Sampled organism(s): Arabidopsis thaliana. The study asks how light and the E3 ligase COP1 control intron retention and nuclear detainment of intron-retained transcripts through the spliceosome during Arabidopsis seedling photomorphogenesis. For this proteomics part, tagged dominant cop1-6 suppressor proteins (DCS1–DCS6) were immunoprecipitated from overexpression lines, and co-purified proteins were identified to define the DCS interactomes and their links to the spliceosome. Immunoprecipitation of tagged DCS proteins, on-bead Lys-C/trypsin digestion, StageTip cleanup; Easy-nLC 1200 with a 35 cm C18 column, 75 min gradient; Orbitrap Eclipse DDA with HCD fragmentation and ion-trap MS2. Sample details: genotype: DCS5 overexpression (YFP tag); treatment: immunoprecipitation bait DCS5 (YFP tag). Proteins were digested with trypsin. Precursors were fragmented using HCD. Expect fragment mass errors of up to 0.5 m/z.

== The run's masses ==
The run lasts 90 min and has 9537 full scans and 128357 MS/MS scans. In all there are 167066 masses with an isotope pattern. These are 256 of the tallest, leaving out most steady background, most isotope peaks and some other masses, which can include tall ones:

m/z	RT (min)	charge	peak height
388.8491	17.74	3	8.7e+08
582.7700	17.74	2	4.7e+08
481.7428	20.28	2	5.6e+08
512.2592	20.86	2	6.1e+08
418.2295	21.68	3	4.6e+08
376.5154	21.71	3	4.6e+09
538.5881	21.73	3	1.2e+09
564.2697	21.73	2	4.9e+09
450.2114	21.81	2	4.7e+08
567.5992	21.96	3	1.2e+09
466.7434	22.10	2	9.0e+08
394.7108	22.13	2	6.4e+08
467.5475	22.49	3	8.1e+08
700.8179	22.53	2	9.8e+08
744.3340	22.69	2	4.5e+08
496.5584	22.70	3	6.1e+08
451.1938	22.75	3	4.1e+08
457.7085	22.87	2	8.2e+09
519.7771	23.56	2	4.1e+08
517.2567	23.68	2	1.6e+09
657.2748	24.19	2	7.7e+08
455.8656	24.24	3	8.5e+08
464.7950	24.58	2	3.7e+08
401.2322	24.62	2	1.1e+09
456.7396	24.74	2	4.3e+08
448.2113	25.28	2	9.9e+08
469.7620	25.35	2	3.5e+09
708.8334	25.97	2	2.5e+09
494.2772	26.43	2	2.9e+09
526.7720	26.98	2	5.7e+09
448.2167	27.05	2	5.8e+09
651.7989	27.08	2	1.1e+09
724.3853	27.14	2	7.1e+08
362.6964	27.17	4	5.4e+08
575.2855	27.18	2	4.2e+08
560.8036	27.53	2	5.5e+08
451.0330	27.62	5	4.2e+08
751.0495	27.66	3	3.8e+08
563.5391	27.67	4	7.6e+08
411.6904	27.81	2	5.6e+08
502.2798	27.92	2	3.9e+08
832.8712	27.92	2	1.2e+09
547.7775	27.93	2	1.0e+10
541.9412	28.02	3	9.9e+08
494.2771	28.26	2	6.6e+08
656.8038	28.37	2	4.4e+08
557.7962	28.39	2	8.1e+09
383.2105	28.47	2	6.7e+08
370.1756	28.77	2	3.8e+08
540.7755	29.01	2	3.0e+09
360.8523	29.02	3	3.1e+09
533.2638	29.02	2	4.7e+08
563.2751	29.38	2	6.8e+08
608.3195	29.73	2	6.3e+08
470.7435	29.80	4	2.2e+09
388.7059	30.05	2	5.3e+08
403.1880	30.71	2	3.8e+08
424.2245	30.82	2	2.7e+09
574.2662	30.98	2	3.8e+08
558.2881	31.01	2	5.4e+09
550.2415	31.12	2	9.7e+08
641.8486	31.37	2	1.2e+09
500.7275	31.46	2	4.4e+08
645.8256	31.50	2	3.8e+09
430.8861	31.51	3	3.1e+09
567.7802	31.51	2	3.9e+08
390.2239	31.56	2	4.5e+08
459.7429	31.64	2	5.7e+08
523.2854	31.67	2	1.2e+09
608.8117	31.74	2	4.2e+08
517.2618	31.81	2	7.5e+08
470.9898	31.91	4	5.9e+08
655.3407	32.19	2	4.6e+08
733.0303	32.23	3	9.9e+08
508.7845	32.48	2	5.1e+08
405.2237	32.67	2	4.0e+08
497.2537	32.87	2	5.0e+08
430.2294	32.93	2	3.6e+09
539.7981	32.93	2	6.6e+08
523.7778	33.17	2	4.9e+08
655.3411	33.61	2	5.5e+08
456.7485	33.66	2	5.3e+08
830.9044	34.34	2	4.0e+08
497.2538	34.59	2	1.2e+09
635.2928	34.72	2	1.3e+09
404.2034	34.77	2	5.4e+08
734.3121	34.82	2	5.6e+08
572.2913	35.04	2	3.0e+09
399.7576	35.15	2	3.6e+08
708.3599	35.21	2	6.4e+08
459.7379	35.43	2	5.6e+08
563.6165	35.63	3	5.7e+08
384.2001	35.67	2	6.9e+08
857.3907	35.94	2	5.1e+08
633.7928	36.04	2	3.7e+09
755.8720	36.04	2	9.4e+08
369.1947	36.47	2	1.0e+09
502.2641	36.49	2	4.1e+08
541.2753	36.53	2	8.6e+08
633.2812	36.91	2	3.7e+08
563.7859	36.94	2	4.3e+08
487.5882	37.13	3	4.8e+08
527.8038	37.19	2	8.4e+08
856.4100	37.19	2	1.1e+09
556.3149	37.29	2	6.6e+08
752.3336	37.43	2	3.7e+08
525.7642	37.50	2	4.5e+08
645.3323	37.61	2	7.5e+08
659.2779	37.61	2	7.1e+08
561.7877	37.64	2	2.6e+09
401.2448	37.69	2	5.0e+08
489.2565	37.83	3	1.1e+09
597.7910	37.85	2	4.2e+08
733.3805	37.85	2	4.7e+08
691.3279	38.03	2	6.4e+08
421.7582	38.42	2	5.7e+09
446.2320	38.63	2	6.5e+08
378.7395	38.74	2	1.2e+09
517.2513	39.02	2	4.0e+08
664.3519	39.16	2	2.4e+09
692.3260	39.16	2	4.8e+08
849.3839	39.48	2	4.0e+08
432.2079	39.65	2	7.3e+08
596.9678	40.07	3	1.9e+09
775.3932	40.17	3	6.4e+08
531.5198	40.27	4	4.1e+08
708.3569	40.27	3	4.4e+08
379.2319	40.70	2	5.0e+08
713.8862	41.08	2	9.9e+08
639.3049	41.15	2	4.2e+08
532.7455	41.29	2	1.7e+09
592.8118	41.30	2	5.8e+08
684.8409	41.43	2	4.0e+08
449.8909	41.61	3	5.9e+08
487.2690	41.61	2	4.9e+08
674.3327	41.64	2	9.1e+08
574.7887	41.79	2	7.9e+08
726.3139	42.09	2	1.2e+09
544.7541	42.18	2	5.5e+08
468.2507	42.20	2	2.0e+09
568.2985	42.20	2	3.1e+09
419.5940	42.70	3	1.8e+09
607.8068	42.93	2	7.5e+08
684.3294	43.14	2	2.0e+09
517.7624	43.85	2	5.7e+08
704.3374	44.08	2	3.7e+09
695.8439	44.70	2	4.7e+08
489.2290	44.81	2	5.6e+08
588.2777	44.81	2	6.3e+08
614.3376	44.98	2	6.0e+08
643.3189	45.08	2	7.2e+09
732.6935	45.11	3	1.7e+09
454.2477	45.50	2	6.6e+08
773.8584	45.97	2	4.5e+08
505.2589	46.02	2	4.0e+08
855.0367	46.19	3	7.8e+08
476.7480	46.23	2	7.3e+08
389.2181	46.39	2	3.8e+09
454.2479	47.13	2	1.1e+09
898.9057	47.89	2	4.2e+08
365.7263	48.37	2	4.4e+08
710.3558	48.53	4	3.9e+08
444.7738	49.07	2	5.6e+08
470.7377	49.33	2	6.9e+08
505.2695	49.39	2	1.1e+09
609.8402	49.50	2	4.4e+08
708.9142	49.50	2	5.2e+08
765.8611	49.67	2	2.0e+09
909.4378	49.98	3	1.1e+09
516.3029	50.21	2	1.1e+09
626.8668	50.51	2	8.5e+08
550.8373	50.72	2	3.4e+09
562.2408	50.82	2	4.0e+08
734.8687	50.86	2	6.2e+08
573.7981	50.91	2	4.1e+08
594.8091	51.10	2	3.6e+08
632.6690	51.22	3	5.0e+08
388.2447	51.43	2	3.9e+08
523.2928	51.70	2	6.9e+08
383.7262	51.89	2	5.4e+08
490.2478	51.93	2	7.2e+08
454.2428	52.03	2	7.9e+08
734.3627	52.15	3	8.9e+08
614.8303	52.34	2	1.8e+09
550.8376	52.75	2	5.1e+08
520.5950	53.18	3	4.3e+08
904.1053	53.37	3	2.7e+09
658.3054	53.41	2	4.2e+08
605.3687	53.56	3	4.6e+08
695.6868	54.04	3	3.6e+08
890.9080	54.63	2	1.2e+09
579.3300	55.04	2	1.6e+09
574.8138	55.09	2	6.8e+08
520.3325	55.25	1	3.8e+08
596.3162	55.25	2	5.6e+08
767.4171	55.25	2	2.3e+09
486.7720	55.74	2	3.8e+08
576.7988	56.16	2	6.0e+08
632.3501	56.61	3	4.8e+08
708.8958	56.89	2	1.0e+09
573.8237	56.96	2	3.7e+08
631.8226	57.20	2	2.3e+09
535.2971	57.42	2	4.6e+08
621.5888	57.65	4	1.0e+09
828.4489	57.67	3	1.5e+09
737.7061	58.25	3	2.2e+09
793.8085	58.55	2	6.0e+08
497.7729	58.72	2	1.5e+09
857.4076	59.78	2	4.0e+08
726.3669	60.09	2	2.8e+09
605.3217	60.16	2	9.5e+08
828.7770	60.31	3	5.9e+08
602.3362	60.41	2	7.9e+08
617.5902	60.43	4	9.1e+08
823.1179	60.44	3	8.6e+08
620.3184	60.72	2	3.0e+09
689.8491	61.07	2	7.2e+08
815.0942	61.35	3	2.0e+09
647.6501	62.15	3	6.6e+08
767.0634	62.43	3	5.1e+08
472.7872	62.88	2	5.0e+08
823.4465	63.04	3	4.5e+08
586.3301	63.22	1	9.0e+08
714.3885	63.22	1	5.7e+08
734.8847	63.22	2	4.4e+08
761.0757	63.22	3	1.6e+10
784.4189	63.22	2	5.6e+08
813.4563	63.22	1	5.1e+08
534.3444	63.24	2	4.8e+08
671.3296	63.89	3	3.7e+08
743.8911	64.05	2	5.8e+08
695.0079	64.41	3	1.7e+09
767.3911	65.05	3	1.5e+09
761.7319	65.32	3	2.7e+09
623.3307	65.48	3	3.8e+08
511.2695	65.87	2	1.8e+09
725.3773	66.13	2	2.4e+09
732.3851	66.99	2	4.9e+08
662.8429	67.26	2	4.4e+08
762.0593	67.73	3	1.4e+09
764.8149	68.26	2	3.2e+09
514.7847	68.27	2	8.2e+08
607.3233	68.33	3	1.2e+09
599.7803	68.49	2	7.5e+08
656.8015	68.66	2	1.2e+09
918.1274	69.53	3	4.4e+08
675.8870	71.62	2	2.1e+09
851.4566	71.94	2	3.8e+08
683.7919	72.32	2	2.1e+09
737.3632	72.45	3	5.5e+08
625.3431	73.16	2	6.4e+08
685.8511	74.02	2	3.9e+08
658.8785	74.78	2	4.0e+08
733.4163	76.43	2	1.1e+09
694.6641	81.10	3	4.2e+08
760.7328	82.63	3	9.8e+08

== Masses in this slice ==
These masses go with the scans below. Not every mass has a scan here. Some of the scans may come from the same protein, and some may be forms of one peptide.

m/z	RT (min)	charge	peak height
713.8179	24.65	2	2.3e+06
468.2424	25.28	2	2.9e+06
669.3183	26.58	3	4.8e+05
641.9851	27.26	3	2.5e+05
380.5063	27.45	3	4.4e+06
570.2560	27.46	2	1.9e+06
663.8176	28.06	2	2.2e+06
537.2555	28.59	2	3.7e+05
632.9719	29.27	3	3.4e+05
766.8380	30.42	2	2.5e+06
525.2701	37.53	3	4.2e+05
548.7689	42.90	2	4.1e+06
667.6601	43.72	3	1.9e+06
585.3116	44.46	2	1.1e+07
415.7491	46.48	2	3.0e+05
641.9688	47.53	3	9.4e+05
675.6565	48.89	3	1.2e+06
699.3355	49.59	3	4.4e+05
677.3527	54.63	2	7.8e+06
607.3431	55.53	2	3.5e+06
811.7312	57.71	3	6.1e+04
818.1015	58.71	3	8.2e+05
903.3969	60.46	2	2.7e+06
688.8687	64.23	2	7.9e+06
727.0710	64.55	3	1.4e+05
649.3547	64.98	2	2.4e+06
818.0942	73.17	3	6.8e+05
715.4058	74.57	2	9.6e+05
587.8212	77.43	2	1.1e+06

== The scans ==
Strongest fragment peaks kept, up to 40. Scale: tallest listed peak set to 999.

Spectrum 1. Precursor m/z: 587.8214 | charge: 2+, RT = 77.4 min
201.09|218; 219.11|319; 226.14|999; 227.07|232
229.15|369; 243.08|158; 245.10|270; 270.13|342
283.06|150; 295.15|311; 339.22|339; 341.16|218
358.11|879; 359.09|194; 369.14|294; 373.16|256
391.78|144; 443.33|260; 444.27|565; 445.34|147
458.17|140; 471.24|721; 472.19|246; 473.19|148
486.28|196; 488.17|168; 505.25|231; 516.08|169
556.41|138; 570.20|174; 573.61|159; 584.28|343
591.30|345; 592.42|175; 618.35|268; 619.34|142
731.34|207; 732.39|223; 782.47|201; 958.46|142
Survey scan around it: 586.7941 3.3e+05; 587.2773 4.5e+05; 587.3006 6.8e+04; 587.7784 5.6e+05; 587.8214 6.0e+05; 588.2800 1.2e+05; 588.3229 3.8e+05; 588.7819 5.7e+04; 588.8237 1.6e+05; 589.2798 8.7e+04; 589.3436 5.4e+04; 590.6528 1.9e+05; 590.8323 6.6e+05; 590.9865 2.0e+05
Peptide call: LDEIIFPQIS
Certainty: 99%
Assigned peaks:
219.11 y2
444.27 y4
591.30 y5
229.15 b2
358.11 b3
471.24 b4
584.28 b5
731.34 b6
341.16 b3-17
443.33 a4
201.09 a2 or y2-18
359.09 b3 13C
445.34 y4 13C
472.19 b4 13C
592.42 y5 13C

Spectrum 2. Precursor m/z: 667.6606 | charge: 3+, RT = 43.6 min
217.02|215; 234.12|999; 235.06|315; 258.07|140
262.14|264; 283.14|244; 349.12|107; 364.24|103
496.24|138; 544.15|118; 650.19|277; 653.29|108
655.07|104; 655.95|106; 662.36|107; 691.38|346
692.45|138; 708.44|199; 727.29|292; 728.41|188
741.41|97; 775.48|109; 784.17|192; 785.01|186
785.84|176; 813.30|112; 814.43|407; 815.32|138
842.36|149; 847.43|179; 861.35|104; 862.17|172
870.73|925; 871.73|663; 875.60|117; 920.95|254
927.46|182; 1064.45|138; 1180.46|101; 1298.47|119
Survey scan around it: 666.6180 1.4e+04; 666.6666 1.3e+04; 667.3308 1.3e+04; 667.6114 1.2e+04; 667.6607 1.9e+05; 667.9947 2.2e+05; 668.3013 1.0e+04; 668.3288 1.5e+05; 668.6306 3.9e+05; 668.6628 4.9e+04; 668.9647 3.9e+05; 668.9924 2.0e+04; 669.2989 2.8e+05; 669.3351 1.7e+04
Peptide call: NFGDSVTTDHISPAGNIQK
Certainty: 90%
Assigned peaks:
727.29 y7
364.24 y7^2
814.43 y8
927.46 y9
1064.45 y10
691.38 y13^2
842.36 y16^2
870.73 y17^2
262.14 b2
258.07 y2-17
775.48 y15-18^2
861.35 y17-18^2
234.12 a2
815.32 y8 13C

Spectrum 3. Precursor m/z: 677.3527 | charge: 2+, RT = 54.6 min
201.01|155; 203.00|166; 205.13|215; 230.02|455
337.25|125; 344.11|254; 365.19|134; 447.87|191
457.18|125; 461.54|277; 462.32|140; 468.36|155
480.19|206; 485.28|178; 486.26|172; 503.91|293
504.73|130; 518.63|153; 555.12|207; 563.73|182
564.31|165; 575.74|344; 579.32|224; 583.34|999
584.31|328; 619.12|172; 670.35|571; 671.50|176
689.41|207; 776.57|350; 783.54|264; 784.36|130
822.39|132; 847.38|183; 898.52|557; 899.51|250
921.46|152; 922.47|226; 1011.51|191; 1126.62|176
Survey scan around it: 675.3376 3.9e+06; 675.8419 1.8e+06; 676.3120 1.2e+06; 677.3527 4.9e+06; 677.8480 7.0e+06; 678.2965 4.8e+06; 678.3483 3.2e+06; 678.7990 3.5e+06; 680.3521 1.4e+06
Peptide call: not identified

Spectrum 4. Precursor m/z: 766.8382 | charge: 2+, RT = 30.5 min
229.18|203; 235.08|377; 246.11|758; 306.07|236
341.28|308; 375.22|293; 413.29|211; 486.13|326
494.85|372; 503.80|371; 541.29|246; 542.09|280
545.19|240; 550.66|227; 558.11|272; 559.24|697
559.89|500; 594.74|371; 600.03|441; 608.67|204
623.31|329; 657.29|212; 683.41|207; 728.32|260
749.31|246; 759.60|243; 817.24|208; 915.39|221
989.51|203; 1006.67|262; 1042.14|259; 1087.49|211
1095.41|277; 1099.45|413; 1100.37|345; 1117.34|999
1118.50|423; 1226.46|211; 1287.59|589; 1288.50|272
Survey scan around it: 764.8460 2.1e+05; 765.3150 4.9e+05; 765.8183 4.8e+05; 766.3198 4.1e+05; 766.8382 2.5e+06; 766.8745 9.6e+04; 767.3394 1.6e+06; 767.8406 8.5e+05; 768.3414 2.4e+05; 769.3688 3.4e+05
Peptide call: EADDEKEDGQVAIN
Certainty: 80%
Assigned peaks:
246.11 y2
559.89 b5
817.24 b7
989.51 b9
1117.34 b10
559.24 b10^2
608.67 b11^2
1287.59 b12
229.18 y2-17
542.09 b5-18
915.39 b8-17
1099.45 b10-18
1100.37 b10-18 13C
1118.50 b10 13C
1288.50 b12 13C

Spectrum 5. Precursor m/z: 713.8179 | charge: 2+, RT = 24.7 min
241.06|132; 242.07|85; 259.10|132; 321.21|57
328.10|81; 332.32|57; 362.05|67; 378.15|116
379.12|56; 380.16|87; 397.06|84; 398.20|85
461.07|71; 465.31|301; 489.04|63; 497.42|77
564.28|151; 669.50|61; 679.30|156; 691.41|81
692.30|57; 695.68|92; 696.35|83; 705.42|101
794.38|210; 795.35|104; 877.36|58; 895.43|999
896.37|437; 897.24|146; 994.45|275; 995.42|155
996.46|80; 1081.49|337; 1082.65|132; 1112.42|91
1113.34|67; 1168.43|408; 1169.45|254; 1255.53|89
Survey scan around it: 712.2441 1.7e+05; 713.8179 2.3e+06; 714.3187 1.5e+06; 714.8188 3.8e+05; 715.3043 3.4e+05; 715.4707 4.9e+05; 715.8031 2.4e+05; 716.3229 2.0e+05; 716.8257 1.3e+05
Peptide call: NGSSSVTDDVSGSSK
Certainty: 99%
Assigned peaks:
321.21 y3
378.15 y4
465.31 y5
564.28 y6
679.30 y7
794.38 y8
895.43 y9
994.45 y10
1081.49 y11
1168.43 y12
1255.53 y13
259.10 b3
877.36 y9-18
241.06 b3-18
328.10 b4-18
795.35 y8 13C
896.37 y9 13C
995.42 y10 13C
1082.65 y11 13C
1169.45 y12 13C

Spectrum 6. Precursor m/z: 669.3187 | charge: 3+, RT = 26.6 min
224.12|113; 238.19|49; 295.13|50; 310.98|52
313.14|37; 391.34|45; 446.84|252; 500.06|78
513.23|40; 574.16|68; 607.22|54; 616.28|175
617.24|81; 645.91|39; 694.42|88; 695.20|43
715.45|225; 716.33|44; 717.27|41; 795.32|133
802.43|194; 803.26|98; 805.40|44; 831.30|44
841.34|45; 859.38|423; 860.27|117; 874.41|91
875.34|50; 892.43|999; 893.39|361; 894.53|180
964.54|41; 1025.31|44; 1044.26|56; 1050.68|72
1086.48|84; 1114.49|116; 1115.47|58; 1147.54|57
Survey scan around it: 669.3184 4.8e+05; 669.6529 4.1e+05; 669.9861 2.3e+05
Peptide call: RQTTEVSGPSAPTSSETDR
Certainty: 99%
Assigned peaks:
391.34 y3
607.22 y5
694.42 y6
795.32 y7
892.43 y8
446.84 y8^2
1050.68 y10
1147.54 y11
574.16 y11^2
616.28 b5
715.45 b6
802.43 b7
1114.49 b11
874.41 y8-18
841.34 b8-18
513.23 b10-18^2
859.38 b8 or b17^2
617.24 b5 13C
716.33 b6 13C
803.26 b7 13C
893.39 y8 13C
1115.47 b11 13C

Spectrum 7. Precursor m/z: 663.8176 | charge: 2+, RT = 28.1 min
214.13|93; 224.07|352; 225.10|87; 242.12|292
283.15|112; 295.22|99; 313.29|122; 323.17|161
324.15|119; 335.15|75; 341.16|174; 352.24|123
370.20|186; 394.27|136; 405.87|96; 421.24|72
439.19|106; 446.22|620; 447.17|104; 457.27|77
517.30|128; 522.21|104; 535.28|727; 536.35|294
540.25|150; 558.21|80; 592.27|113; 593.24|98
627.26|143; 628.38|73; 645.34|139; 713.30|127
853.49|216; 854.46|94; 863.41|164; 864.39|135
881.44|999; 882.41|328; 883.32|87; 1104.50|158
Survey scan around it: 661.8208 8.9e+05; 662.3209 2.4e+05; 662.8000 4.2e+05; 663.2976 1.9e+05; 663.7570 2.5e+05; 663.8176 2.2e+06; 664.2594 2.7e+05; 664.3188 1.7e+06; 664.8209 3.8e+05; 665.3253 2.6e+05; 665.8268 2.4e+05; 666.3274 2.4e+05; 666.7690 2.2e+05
Peptide call: HSISSGSGPAPGSVS
Certainty: 85%
Assigned peaks:
446.22 y5
517.30 y6
713.30 b8
405.87 b9^2
881.44 b10
863.41 b10-18
1104.50 b13-18
447.17 y5 13C
882.41 b10 13C

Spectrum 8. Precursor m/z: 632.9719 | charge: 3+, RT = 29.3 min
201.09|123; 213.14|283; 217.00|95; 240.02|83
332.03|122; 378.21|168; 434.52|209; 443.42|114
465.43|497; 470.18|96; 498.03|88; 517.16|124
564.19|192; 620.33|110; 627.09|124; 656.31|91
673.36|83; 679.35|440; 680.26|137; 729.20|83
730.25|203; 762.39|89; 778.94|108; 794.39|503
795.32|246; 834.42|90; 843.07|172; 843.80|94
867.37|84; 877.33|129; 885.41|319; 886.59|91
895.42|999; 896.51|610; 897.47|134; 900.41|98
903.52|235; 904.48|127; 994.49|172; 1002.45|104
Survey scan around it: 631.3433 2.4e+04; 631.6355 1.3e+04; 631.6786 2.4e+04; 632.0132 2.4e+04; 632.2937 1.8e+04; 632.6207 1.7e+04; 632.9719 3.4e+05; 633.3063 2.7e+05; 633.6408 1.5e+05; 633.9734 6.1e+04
Relative to scan 5, the neutral mass is about 470.27 Da heavier. Shared peaks include that scan's y4, y5, y6, y7, y8, y9 and y10.
Peptide call: VIEKN(+0.98)GSSSVTDDVSGSSK
Certainty: 90%
Assigned peaks:
378.21 y4
465.43 y5
564.19 y6
679.35 y7
794.39 y8
895.42 y9
994.49 y10
498.03 y10^2
843.07 y17^2
213.14 b2
470.18 b4
903.52 b9
1002.45 b10
885.41 b9-18
443.42 b9-18^2
627.09 parent-18^3
680.26 y7 13C
795.32 y8 13C
886.59 b9-18 13C
896.51 y9 13C
904.48 b9 13C

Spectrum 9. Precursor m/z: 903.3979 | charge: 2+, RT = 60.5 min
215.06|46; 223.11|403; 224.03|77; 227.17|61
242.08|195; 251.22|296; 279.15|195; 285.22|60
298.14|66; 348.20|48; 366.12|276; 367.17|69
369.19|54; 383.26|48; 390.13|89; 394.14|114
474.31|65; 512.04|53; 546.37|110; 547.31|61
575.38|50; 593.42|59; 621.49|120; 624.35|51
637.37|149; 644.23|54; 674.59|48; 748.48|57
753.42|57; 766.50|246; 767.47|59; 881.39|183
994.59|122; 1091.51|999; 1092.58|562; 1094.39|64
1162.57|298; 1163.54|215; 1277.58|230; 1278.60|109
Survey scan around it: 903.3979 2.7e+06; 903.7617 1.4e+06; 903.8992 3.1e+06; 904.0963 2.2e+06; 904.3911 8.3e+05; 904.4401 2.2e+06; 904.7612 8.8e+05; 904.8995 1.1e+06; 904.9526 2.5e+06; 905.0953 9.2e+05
Peptide call: SYDYDAPLDEYGLER
Certainty: 99%
Assigned peaks:
474.31 y4
637.37 y5
766.50 y6
881.39 y7
994.59 y8
1091.51 y9
546.37 y9^2
1162.57 y10
1277.58 y11
251.22 b2
366.12 b3
644.23 b5
748.48 y6-18
348.20 b3-18
223.11 a2
367.17 b3 13C
767.47 y6 13C
1092.58 y9 13C
1163.54 y10 13C
1278.60 y11 13C

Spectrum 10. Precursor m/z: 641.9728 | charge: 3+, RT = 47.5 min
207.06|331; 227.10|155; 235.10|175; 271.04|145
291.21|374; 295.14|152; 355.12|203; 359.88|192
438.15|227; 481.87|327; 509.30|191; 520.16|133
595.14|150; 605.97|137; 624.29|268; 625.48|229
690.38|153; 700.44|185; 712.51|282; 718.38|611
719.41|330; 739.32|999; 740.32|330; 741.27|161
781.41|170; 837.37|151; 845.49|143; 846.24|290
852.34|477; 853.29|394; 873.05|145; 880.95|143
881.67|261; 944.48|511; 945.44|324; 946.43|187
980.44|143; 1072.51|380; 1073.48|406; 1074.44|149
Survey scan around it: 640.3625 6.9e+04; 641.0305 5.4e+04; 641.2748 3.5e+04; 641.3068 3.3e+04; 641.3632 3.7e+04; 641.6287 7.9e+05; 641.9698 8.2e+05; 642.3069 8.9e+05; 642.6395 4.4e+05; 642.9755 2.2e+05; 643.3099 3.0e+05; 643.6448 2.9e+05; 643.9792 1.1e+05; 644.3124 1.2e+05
Peptide call: YAERPTPEQIDDAFSGK
Certainty: 99%
Assigned peaks:
291.21 y3
438.15 y4
509.30 y5
624.29 y6
739.32 y7
852.34 y8
980.44 y9
845.49 y15^2
235.10 b2
520.16 b4
718.38 b6
359.88 b6^2
944.48 b8
1072.51 b9
481.87 y9-18^2
207.06 a2
690.38 a6
719.41 b6 13C
740.32 y7 13C
945.44 b8 13C

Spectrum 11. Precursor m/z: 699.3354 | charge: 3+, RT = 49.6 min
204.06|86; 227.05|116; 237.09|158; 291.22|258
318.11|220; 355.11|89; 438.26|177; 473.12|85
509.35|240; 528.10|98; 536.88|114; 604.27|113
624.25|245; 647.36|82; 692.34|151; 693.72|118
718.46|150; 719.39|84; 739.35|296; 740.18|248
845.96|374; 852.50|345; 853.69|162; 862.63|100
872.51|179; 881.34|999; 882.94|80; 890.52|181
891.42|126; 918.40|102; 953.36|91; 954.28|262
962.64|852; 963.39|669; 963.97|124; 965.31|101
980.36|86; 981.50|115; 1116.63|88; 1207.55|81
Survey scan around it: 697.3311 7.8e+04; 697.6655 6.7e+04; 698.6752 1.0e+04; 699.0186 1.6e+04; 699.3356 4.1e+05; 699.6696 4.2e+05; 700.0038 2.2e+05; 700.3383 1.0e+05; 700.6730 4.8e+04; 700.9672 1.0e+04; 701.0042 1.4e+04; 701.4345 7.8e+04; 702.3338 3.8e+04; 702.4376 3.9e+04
Compared with scan 10, the neutral mass is about 172.09 Da heavier. The peaks in common include scan 10's y3, y4, y5, y6, y7, y8 and y9. Moved by the same mass: that scan's b4 to 692.34 (b6 here), b6 to 890.52 (b8 here), b8 to 1116.63 (b10 here).
Peptide call: ATYAERPTPEQIDDAFSGK
Certainty: 99%
Assigned peaks:
291.22 y3
438.26 y4
509.35 y5
624.25 y6
739.35 y7
852.50 y8
980.36 y9
604.27 y11^2
881.34 y16^2
962.64 y17^2
692.34 b6
890.52 b8
1116.63 b10
318.11 b3-18
872.51 b8-18
204.06 y2 or b4^2
853.69 y8 13C
891.42 b8 13C

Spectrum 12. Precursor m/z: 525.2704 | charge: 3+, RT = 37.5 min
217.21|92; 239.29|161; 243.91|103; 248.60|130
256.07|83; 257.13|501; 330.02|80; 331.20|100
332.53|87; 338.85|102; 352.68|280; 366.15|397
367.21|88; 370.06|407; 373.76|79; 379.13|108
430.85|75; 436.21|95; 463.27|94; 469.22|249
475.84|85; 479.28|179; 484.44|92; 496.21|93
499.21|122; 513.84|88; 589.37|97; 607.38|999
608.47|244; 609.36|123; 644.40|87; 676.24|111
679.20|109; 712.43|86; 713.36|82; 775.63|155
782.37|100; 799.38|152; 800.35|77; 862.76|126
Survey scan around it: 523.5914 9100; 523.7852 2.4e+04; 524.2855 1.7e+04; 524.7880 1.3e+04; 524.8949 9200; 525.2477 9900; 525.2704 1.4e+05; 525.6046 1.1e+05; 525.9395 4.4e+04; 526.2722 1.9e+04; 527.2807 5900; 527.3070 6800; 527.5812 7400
Peptide call: LDHLQPASNEVITH
Certainty: 99%
Assigned peaks:
257.13 y2
370.06 y3
469.22 y4
712.43 y6
799.38 y7
436.21 y8^2
484.44 y9^2
366.15 b3
479.28 b4
607.38 b5
352.68 b6^2
589.37 b5-18
367.21 b3 13C
608.47 b5 13C
800.35 y7 13C

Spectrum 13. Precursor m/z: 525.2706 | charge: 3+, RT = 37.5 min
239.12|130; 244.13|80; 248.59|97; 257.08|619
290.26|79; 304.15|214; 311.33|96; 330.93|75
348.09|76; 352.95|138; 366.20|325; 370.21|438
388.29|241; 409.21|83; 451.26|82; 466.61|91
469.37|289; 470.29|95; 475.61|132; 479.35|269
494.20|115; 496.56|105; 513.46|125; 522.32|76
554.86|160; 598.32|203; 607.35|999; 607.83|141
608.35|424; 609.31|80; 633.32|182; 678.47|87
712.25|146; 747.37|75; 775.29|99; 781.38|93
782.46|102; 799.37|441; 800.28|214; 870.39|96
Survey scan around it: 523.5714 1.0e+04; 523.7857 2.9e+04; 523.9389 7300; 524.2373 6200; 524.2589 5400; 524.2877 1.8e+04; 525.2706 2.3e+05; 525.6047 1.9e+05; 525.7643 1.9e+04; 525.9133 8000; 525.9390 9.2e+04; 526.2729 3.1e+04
Same precursor as scan 12 and at about the same time. Recurring here: scan 12's b4, b5, b6^2, y2, y3, y4, y6 and y7.
Peptide call: LDHLQPASNEVITH
Certainty: 99%
Assigned peaks:
257.08 y2
370.21 y3
469.37 y4
598.32 y5
712.25 y6
799.37 y7
870.39 y8
366.20 b3
479.35 b4
607.35 b5
304.15 b5^2
352.95 b6^2
775.29 b7
388.29 b7^2
239.12 y2-18
781.38 y7-18
348.09 b3-18
747.37 a7
451.26 y4-18 or a4
470.29 y4 13C
800.28 y7 13C

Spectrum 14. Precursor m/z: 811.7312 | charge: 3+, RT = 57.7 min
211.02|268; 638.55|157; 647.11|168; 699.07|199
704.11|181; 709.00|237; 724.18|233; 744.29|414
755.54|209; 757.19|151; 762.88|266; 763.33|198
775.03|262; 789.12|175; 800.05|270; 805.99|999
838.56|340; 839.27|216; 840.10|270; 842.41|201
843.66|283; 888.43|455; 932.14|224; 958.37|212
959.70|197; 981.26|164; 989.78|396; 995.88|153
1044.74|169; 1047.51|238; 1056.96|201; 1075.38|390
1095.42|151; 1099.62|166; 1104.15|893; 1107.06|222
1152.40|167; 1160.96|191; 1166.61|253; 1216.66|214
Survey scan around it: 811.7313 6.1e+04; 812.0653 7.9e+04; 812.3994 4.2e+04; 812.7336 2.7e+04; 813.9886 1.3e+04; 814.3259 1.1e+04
Peptide call: LNGGDDSVTENDMKDPALLSTLK
Certainty: 90%
Assigned peaks:
1216.66 y11
838.56 y15^2
888.43 y16^2
1075.38 y20^2
1160.96 y22^2
211.02 b2-17
842.41 y8 or b9-17
805.99 parent-18^3

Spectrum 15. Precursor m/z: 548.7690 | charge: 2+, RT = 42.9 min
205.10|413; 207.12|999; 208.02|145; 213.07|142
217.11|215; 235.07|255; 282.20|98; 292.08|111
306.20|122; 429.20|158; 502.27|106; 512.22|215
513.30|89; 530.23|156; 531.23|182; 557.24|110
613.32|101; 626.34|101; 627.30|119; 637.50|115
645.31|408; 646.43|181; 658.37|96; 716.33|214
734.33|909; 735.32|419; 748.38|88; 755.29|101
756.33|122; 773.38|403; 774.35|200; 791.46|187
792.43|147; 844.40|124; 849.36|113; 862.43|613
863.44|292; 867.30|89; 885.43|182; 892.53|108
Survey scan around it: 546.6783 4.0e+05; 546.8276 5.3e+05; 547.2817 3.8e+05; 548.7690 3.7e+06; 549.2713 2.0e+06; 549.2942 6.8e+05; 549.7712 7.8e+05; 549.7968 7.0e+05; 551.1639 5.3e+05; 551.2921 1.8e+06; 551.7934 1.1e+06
Peptide call: AYKPPSFTDA
Certainty: 99%
Assigned peaks:
205.10 y2
306.20 y3
734.33 y7
862.43 y8
235.07 b2
557.24 b5
791.46 b7
892.53 b8
716.33 y7-18
844.40 y8-18
217.11 b2-18
626.34 b6-18
627.30 b6-17
773.38 b7-18
207.12 a2
735.32 y7 13C
863.44 y8 13C

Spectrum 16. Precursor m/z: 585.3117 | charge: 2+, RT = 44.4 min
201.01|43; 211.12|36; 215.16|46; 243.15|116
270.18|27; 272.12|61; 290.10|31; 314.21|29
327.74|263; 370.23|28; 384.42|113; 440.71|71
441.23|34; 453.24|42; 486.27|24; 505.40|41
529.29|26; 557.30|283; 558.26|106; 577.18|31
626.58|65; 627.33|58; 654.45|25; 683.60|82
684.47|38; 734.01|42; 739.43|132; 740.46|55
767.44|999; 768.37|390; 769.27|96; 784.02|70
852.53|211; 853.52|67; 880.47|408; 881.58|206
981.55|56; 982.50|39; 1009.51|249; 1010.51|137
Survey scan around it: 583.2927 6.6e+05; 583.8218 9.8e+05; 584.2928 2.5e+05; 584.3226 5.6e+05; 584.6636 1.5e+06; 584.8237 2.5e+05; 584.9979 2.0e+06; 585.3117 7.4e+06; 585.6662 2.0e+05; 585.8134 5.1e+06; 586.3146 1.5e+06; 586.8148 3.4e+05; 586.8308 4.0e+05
Peptide call: REEAAPLIEAA
Certainty: 99%
Assigned peaks:
290.10 y3
486.27 b4
557.30 b5
654.45 b6
327.74 b6^2
767.44 b7
384.42 b7^2
880.47 b8
1009.51 b9
272.12 y3-18
529.29 a5
739.43 a7
852.53 a8
981.55 a9
558.26 b5 13C
768.37 b7 13C
881.58 b8 13C
1010.51 b9 13C

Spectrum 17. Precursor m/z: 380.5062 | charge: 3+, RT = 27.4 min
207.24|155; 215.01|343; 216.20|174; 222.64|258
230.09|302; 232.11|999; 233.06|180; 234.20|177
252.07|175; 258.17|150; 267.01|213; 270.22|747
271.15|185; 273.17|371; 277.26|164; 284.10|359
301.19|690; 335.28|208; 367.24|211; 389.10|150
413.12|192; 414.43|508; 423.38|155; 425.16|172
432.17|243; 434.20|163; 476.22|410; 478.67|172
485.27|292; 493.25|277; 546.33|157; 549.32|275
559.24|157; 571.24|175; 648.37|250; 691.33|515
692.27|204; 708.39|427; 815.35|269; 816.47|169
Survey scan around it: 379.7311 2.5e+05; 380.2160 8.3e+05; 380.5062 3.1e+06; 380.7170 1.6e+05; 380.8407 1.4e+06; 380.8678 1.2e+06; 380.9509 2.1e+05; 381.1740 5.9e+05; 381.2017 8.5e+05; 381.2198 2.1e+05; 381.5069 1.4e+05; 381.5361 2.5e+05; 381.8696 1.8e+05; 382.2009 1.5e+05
Peptide call: MYHGGTNFGR
Certainty: 95%
Assigned peaks:
232.11 y2
493.25 y4
708.39 y7
423.38 y8^2
432.17 b3
546.33 b5

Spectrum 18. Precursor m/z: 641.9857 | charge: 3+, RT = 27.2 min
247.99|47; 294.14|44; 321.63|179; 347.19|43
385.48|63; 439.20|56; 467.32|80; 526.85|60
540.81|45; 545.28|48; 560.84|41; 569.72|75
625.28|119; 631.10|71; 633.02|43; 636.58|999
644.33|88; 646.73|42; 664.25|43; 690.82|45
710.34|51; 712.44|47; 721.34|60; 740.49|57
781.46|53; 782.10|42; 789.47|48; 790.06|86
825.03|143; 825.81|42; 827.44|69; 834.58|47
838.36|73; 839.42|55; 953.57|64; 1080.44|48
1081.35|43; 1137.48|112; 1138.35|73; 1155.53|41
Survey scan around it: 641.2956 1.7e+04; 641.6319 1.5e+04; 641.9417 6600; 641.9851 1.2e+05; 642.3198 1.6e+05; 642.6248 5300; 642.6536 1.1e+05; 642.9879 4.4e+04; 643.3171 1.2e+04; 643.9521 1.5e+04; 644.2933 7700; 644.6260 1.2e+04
Peptide call: QFAHLEENQGKPGAAGGGR
Certainty: 99%
Assigned peaks:
545.28 y7
321.63 y8^2
827.44 y10
664.25 y14^2
789.47 y16^2
825.03 y17^2
347.19 b3
790.06 b15^2
625.28 y8-17
467.32 b4-17
1080.44 b9-17
1137.48 b10-17
1138.35 b10-17 13C

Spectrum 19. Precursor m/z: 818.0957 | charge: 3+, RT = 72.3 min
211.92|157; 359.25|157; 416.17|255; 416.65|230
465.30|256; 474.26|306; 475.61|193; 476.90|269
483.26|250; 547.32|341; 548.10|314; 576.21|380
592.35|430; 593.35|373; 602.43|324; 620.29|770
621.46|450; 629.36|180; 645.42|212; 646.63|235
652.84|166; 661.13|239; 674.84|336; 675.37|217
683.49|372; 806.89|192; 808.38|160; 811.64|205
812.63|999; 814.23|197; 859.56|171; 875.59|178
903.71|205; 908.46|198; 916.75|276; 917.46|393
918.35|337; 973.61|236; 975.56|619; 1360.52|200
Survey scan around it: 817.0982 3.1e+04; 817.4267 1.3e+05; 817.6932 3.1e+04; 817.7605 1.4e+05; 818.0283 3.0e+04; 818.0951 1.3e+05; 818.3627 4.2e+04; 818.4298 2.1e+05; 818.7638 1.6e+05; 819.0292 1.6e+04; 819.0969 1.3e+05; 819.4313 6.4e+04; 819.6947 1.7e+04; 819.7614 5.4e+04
Peptide call: LSSSLSRIASSETASVSAPSASSLR isolated at M+1
Certainty: 25%
Assigned peaks:
620.29 y6
359.25 y7^2
875.59 y9
916.75 b19^2
973.61 y20-18^2

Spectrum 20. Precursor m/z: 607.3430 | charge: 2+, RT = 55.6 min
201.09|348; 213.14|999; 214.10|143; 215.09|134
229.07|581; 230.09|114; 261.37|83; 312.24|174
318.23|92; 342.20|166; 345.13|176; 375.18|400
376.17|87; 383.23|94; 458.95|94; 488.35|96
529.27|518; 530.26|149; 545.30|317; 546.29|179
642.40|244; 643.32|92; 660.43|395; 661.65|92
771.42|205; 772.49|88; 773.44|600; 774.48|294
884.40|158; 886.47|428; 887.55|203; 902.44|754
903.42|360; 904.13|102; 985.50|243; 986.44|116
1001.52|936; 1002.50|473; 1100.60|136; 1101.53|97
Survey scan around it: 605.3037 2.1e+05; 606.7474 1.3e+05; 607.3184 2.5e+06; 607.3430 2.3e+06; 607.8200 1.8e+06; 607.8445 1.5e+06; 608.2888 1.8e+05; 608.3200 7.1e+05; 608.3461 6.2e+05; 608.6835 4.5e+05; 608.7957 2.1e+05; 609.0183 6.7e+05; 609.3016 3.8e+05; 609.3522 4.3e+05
Peptide call: VLVELDGIGGGGK
Certainty: 99%
Assigned peaks:
318.23 y4
375.18 y5
488.35 y6
545.30 y7
660.43 y8
773.44 y9
902.44 y10
1001.52 y11
213.14 b2
312.24 b3
642.40 y8-18
884.40 y10-18
376.17 y5 13C
774.48 y9 13C
903.42 y10 13C
1002.50 y11 13C

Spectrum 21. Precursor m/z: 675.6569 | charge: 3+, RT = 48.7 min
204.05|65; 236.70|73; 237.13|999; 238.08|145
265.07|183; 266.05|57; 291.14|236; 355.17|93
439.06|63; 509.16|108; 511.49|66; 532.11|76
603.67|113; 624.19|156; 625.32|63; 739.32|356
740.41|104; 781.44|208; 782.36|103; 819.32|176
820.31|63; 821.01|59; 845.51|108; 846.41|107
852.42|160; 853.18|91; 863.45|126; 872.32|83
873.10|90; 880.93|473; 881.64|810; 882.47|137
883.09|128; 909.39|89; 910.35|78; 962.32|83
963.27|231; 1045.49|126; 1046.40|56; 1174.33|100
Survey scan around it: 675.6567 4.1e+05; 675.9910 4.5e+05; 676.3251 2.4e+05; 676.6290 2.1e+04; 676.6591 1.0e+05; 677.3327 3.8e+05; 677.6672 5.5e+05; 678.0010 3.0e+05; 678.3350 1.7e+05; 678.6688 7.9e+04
Compared with scan 11, this peptide measures about 71.04 Da lighter. Shared peaks include scan 11's y3, y5, y6, y7, y8, y16^2 and y17^2. Shifted by that mass: that scan's b8 to 819.32 (b7 here), b10 to 1045.49 (b9 here).
Peptide call: TYAERPTPEQIDDAFSGK
Certainty: 99%
Assigned peaks:
204.05 y2
291.14 y3
509.16 y5
624.19 y6
739.32 y7
852.42 y8
603.67 y11^2
845.51 y15^2
880.93 y16^2
962.32 y17^2
265.07 b2
819.32 b7
1045.49 b9
237.13 a2
625.32 y6 13C
740.41 y7 13C
820.31 b7 13C
1046.40 b9 13C

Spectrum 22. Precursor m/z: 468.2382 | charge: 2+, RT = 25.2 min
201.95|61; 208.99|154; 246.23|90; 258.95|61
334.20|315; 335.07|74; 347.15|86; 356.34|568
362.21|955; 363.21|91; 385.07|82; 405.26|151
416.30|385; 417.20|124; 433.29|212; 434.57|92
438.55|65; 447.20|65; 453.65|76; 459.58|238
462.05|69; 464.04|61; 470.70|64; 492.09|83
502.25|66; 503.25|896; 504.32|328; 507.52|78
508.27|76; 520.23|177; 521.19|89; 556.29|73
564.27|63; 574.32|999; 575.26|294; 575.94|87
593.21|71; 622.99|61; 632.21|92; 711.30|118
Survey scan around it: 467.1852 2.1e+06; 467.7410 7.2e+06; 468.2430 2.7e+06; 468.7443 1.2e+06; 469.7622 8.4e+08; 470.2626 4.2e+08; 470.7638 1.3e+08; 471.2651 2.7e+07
Peptide call: (-17.03)-QLHASPSGR
Certainty: 99%
Assigned peaks:
416.30 y4
503.25 y5
574.32 y6
711.30 y7
356.34 y7^2
362.21 b3
433.29 b4
520.23 b5
556.29 y6-18
502.25 b5-18
334.20 a3
405.26 a4
459.58 parent-18^2
363.21 b3 13C
417.20 y4 13C
504.32 y5 13C
575.26 y6 13C

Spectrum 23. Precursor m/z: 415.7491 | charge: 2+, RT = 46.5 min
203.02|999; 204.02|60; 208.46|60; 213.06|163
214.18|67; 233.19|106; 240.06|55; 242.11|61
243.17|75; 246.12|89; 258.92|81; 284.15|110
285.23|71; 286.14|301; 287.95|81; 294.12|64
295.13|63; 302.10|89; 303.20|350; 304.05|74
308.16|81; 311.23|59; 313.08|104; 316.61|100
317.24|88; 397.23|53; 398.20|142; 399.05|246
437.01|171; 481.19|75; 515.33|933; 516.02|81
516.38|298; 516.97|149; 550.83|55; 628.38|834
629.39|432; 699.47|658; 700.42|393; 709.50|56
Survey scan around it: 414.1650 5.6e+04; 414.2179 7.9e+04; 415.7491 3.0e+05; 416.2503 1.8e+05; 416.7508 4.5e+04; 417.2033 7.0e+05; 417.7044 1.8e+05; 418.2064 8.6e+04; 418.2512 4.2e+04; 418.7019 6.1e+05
Peptide call: MALVIGAR
Certainty: 99%
Assigned peaks:
246.12 y2
303.20 y3
515.33 y5
628.38 y6
699.47 y7
203.02 b2
286.14 y3-17
397.23 b4-18
629.39 y6 13C
700.42 y7 13C

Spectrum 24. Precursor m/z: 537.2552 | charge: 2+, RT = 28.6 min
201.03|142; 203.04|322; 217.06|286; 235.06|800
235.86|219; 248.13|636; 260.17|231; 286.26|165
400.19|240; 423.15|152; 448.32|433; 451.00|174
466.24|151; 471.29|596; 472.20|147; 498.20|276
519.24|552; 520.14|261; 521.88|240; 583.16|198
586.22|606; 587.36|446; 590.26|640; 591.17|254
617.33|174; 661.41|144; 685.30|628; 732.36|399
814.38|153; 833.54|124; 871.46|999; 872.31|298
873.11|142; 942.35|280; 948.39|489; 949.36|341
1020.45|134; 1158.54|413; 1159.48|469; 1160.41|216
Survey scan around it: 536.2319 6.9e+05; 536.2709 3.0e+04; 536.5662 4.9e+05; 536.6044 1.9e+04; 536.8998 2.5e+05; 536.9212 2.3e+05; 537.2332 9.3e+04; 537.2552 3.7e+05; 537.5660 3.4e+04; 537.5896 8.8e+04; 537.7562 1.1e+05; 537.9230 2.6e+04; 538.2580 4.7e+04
Peptide call: MAGEVDAPGAR
Certainty: 99%
Assigned peaks:
400.19 y4
471.29 y5
586.22 y6
685.30 y7
814.38 y8
871.46 y9
942.35 y10
203.04 b2
260.17 b3
472.20 y5 13C
872.31 y9 13C

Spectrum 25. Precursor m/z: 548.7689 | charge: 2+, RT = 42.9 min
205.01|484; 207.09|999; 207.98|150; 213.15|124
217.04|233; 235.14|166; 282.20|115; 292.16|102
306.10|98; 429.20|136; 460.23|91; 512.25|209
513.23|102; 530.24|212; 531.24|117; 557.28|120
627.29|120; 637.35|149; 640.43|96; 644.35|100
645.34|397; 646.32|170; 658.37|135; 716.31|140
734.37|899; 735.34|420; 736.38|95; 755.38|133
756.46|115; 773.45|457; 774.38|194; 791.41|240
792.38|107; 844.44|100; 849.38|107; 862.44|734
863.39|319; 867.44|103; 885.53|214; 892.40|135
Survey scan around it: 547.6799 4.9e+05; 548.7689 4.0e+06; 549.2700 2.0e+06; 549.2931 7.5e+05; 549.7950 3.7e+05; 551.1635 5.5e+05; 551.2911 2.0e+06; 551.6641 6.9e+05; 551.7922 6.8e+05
The same precursor as scan 15 and at about the same time. Shared peaks include that scan's b2, b5, b7, b8, y2, y3, y7 and y8.
Peptide call: AYKPPSFTDA
Certainty: 99%
Assigned peaks:
205.01 y2
306.10 y3
637.35 y6
734.37 y7
862.44 y8
235.14 b2
460.23 b4
557.28 b5
644.35 b6
791.41 b7
892.40 b8
716.31 y7-18
844.44 y8-18
217.04 b2-18
627.29 b6-17
773.45 b7-18
207.09 a2
735.34 y7 13C
792.38 b7 13C
863.39 y8 13C

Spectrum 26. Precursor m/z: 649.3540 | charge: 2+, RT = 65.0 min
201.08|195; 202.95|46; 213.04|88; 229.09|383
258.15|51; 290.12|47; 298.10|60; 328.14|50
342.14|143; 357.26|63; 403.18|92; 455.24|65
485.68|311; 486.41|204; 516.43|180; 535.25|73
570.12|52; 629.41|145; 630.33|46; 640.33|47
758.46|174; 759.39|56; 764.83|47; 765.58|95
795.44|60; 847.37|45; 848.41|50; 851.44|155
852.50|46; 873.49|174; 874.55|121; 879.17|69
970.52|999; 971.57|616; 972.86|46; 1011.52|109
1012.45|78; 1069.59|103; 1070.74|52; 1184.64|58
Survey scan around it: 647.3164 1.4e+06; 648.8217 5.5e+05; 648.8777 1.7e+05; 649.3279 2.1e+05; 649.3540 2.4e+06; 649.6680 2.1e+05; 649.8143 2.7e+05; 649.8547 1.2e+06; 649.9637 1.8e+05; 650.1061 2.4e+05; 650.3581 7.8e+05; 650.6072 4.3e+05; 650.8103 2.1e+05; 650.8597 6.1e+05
Peptide call: LDVPDEILIDR
Certainty: 99%
Assigned peaks:
290.12 y2
403.18 y3
516.43 y4
629.41 y5
758.46 y6
873.49 y7
970.52 y8
485.68 y8^2
1069.59 y9
535.25 y9^2
1184.64 y10
229.09 b2
328.14 b3
201.08 a2
640.33 parent-18^2
630.33 y5 13C
759.39 y6 13C
874.55 y7 13C
971.57 y8 13C
1070.74 y9 13C

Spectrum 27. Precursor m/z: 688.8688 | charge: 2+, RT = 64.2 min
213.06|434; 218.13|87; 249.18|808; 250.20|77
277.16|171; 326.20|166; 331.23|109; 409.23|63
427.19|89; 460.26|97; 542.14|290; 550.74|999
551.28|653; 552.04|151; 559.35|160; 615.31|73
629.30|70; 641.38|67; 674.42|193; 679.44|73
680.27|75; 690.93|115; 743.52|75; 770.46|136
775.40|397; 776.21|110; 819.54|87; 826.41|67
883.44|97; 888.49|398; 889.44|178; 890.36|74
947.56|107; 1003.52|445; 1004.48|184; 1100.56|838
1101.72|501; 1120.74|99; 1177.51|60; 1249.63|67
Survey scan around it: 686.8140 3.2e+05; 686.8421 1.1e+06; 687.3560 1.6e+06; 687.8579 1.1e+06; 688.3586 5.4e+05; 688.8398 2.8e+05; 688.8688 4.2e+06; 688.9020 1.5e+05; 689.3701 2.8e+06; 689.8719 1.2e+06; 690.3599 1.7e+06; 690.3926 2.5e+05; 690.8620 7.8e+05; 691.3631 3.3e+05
Peptide call: YLPDLTDVELAK
Certainty: 99%
Assigned peaks:
218.13 y2
331.23 y3
460.26 y4
559.35 y5
674.42 y6
775.40 y7
888.49 y8
1003.52 y9
1100.56 y10
550.74 y10^2
277.16 b2
249.18 a2
776.21 y7 13C
889.44 y8 13C
1004.48 y9 13C
1101.72 y10 13C

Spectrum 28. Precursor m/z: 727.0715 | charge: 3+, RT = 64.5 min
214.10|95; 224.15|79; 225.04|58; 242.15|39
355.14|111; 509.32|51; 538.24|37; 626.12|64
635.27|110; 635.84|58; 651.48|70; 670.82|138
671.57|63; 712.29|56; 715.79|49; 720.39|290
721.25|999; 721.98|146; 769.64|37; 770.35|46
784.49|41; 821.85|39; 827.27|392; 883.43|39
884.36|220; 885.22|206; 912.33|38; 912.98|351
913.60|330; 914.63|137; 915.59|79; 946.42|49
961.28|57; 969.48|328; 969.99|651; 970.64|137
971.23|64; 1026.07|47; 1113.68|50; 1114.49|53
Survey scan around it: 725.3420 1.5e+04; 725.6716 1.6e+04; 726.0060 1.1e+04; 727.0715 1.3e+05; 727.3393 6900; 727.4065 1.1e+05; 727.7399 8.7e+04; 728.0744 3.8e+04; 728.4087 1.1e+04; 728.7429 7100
Peptide call: QLIGDNVVARPQVVEVVMGR
Certainty: 99%
Assigned peaks:
1113.68 y10
635.27 y11^2
670.82 y12^2
720.39 y13^2
827.27 y15^2
884.36 y16^2
912.98 y17^2
969.99 y18^2
1026.07 y19^2
242.15 b2
355.14 b3
224.15 b2-18
214.10 a2 or y2-18
721.25 parent-18^3

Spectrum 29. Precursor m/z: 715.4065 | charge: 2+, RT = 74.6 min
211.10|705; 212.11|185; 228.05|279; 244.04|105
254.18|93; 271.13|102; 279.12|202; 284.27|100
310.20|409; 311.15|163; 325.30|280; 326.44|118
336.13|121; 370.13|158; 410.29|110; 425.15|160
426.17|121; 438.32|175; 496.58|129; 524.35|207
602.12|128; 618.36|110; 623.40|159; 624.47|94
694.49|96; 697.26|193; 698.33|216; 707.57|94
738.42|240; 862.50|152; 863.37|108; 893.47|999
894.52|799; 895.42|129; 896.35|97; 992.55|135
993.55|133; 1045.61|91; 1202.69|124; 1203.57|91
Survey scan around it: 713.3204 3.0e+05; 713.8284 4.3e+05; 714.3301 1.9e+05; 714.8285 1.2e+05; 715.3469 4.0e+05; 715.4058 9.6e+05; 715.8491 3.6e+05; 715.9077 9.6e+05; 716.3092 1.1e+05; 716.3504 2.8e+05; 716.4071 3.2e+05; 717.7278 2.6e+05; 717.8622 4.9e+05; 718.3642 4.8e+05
Peptide call: INPLVPVDLVVDH
Certainty: 99%
Assigned peaks:
271.13 y2
370.13 y3
697.26 y6
893.47 y8
992.55 y9
1202.69 y11
602.12 y11^2
228.05 b2
325.30 b3
438.32 b4
211.10 b2-17
410.29 a4
1203.57 y11 13C

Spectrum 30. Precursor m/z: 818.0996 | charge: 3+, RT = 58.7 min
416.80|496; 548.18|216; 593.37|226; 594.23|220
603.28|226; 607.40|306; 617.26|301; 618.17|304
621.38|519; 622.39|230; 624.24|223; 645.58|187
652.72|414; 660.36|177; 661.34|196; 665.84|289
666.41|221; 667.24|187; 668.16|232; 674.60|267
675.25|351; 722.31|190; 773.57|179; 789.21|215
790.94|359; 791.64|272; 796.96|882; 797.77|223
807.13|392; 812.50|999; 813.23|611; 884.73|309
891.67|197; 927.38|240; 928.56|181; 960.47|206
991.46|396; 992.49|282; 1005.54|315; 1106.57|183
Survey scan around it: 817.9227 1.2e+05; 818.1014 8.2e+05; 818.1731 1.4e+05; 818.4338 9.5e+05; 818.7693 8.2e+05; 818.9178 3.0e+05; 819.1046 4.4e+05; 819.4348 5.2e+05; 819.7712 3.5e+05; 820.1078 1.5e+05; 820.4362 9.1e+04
Peptide call: none found

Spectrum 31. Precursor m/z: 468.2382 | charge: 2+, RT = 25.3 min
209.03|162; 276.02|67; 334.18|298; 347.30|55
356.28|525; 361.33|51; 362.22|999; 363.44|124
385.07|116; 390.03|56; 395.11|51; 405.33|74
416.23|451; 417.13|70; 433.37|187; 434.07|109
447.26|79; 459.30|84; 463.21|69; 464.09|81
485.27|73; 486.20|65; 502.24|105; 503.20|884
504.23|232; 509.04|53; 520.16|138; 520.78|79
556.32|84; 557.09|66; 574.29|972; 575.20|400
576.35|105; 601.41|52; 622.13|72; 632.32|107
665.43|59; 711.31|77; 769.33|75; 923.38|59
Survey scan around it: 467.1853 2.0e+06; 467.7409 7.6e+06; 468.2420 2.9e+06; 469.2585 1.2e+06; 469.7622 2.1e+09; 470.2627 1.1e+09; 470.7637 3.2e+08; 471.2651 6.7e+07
Same precursor as scan 22 and at about the same time. Shared peaks include scan 22's b3, b4, b5, y4, y5, y6, y7 and y7^2.
Peptide call: (-17.03)-QLHASPSGR
Certainty: 99%
Assigned peaks:
416.23 y4
503.20 y5
574.29 y6
711.31 y7
356.28 y7^2
362.22 b3
433.37 b4
520.16 b5
485.27 y5-18
556.32 y6-18
502.24 b5-18
334.18 a3
459.30 parent-18^2
417.13 y4 13C
504.23 y5 13C
575.20 y6 13C

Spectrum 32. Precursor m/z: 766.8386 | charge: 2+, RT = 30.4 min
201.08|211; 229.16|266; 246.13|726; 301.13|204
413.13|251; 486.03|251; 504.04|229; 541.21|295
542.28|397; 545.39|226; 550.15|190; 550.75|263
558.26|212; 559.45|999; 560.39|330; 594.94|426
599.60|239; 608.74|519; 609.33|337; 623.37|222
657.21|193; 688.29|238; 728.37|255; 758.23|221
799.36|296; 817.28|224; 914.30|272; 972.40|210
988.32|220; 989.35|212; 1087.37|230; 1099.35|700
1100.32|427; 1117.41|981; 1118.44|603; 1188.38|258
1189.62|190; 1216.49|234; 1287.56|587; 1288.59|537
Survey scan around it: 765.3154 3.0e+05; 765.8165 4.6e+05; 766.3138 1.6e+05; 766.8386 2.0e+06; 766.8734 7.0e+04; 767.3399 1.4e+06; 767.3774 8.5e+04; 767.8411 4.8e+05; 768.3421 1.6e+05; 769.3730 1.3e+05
Peptide call: EADDEKEDGQVAIN
Certainty: 99%
Assigned peaks:
246.13 y2
609.33 y11^2
201.08 b2
688.29 b6
817.28 b7
1117.41 b10
559.45 b10^2
1216.49 b11
608.74 b11^2
1287.56 b12
229.16 y2-17
413.13 b4-18
799.36 b7-18
914.30 b8-18
972.40 b9-17
1099.35 b10-18
1100.32 b10-18 13C
1118.44 b10 13C
1288.59 b12 13C

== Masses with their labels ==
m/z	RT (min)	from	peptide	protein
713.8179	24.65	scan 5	NGSSSVTDDVSGSSK	hypothetical protein (A0A7G2EWY0)
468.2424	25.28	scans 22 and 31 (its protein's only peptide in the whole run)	(-17.03)-QLHASPSGR	TON1B (rests on one peptide)
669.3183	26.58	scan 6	RQTTEVSGPSAPTSSETDR	TIF3A1
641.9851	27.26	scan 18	QFAHLEENQGKPGAAGGGR	MPK8
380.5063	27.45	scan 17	MYHGGTNFGR	BGAL1 (or a close relative)
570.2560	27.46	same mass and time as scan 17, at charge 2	MYHGGTNFGR	BGAL1 (or a close relative)
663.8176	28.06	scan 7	HSISSGSGPAPGSVS	At5g24165 (Q8LDQ8)
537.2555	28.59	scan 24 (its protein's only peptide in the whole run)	MAGEVDAPGAR	UPL7 (rests on one peptide)
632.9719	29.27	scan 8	VIEKN(+0.98)GSSSVTDDVSGSSK	hypothetical protein (A0A7G2EWY0)
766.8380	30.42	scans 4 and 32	EADDEKEDGQVAIN	hypothetical protein (A0A7G2EWY0)
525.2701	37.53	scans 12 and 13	LDHLQPASNEVITH	DCP2
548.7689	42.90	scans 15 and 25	AYKPPSFTDA	RBCS-1B
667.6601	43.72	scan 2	NFGDSVTTDHISPAGNIQK	ACO2
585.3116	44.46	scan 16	REEAAPLIEAA	TIF3A1
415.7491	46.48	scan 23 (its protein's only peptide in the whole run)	MALVIGAR	NUP93B (rests on one peptide)
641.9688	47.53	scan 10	YAERPTPEQIDDAFSGK	At5g35170
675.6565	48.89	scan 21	TYAERPTPEQIDDAFSGK	At5g35170
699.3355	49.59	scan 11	ATYAERPTPEQIDDAFSGK	At5g35170
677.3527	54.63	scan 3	no label	-
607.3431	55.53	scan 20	VLVELDGIGGGGK	hypothetical protein (A0A7G2EWY0)
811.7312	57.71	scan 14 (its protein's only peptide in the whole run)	LNGGDDSVTENDMKDPALLSTLK	T13M11.5 (rests on one peptide)
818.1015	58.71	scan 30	no label	-
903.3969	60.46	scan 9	SYDYDAPLDEYGLER	BGAL1
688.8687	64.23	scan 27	YLPDLTDVELAK	RBCS-1B
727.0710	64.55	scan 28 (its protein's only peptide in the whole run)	QLIGDNVVARPQVVEVVMGR	hypothetical protein (A0A178UYG0) (rests on one peptide)
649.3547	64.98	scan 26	LDVPDEILIDR	At5g35170
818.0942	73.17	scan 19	LSSSLSRIASSETASVSAPSASSLR isolated at M+1 (only a guess)	ACO2, if the peptide is right
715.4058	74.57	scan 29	INPLVPVDLVVDH	ACO2
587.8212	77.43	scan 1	LDEIIFPQIS	CAND1

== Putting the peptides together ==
- Scans 2 and 29: 2 peptides of Aconitate hydratase 2, mitochondrial (ACO2, Q94A28). These scans cover residues 215-227 and 771-789 of its 995 residues. Scan 19 may belong here too.
- Scans 5, 8, 20 and 32: 4 peptides of hypothetical protein (AT9943_LOCUS15482, A0A7G2EWY0). These scans cover residues 215-227, 433-446 and 493-511 of its 875 residues. Scan 4 may belong here too.
- Scans 6 and 16: 2 peptides of Eukaryotic translation initiation factor 3 subunit A (TIF3A1, Q9LD55). These scans cover residues 696-706 and 902-920 of its 987 residues.
- Scans 9 and 17: 2 peptides of Beta-galactosidase 1 (BGAL1, Q9SCW1). These scans cover residues 299-308 and 318-332 of its 847 residues. 1 of the peptides could also come from a close relative.
- Scans 10, 11, 21 and 26: 4 peptides of Adenylate kinase 5, chloroplastic (At5g35170, Q8VYL1). These scans cover residues 189-199 and 550-568 of its 588 residues.
- Scans 15, 25 and 27: 2 peptides of Ribulose bisphosphate carboxylase small subunit 1B, chloroplastic (RBCS-1B, P10796). These scans cover residues 72-83 and 172-181 of its 181 residues.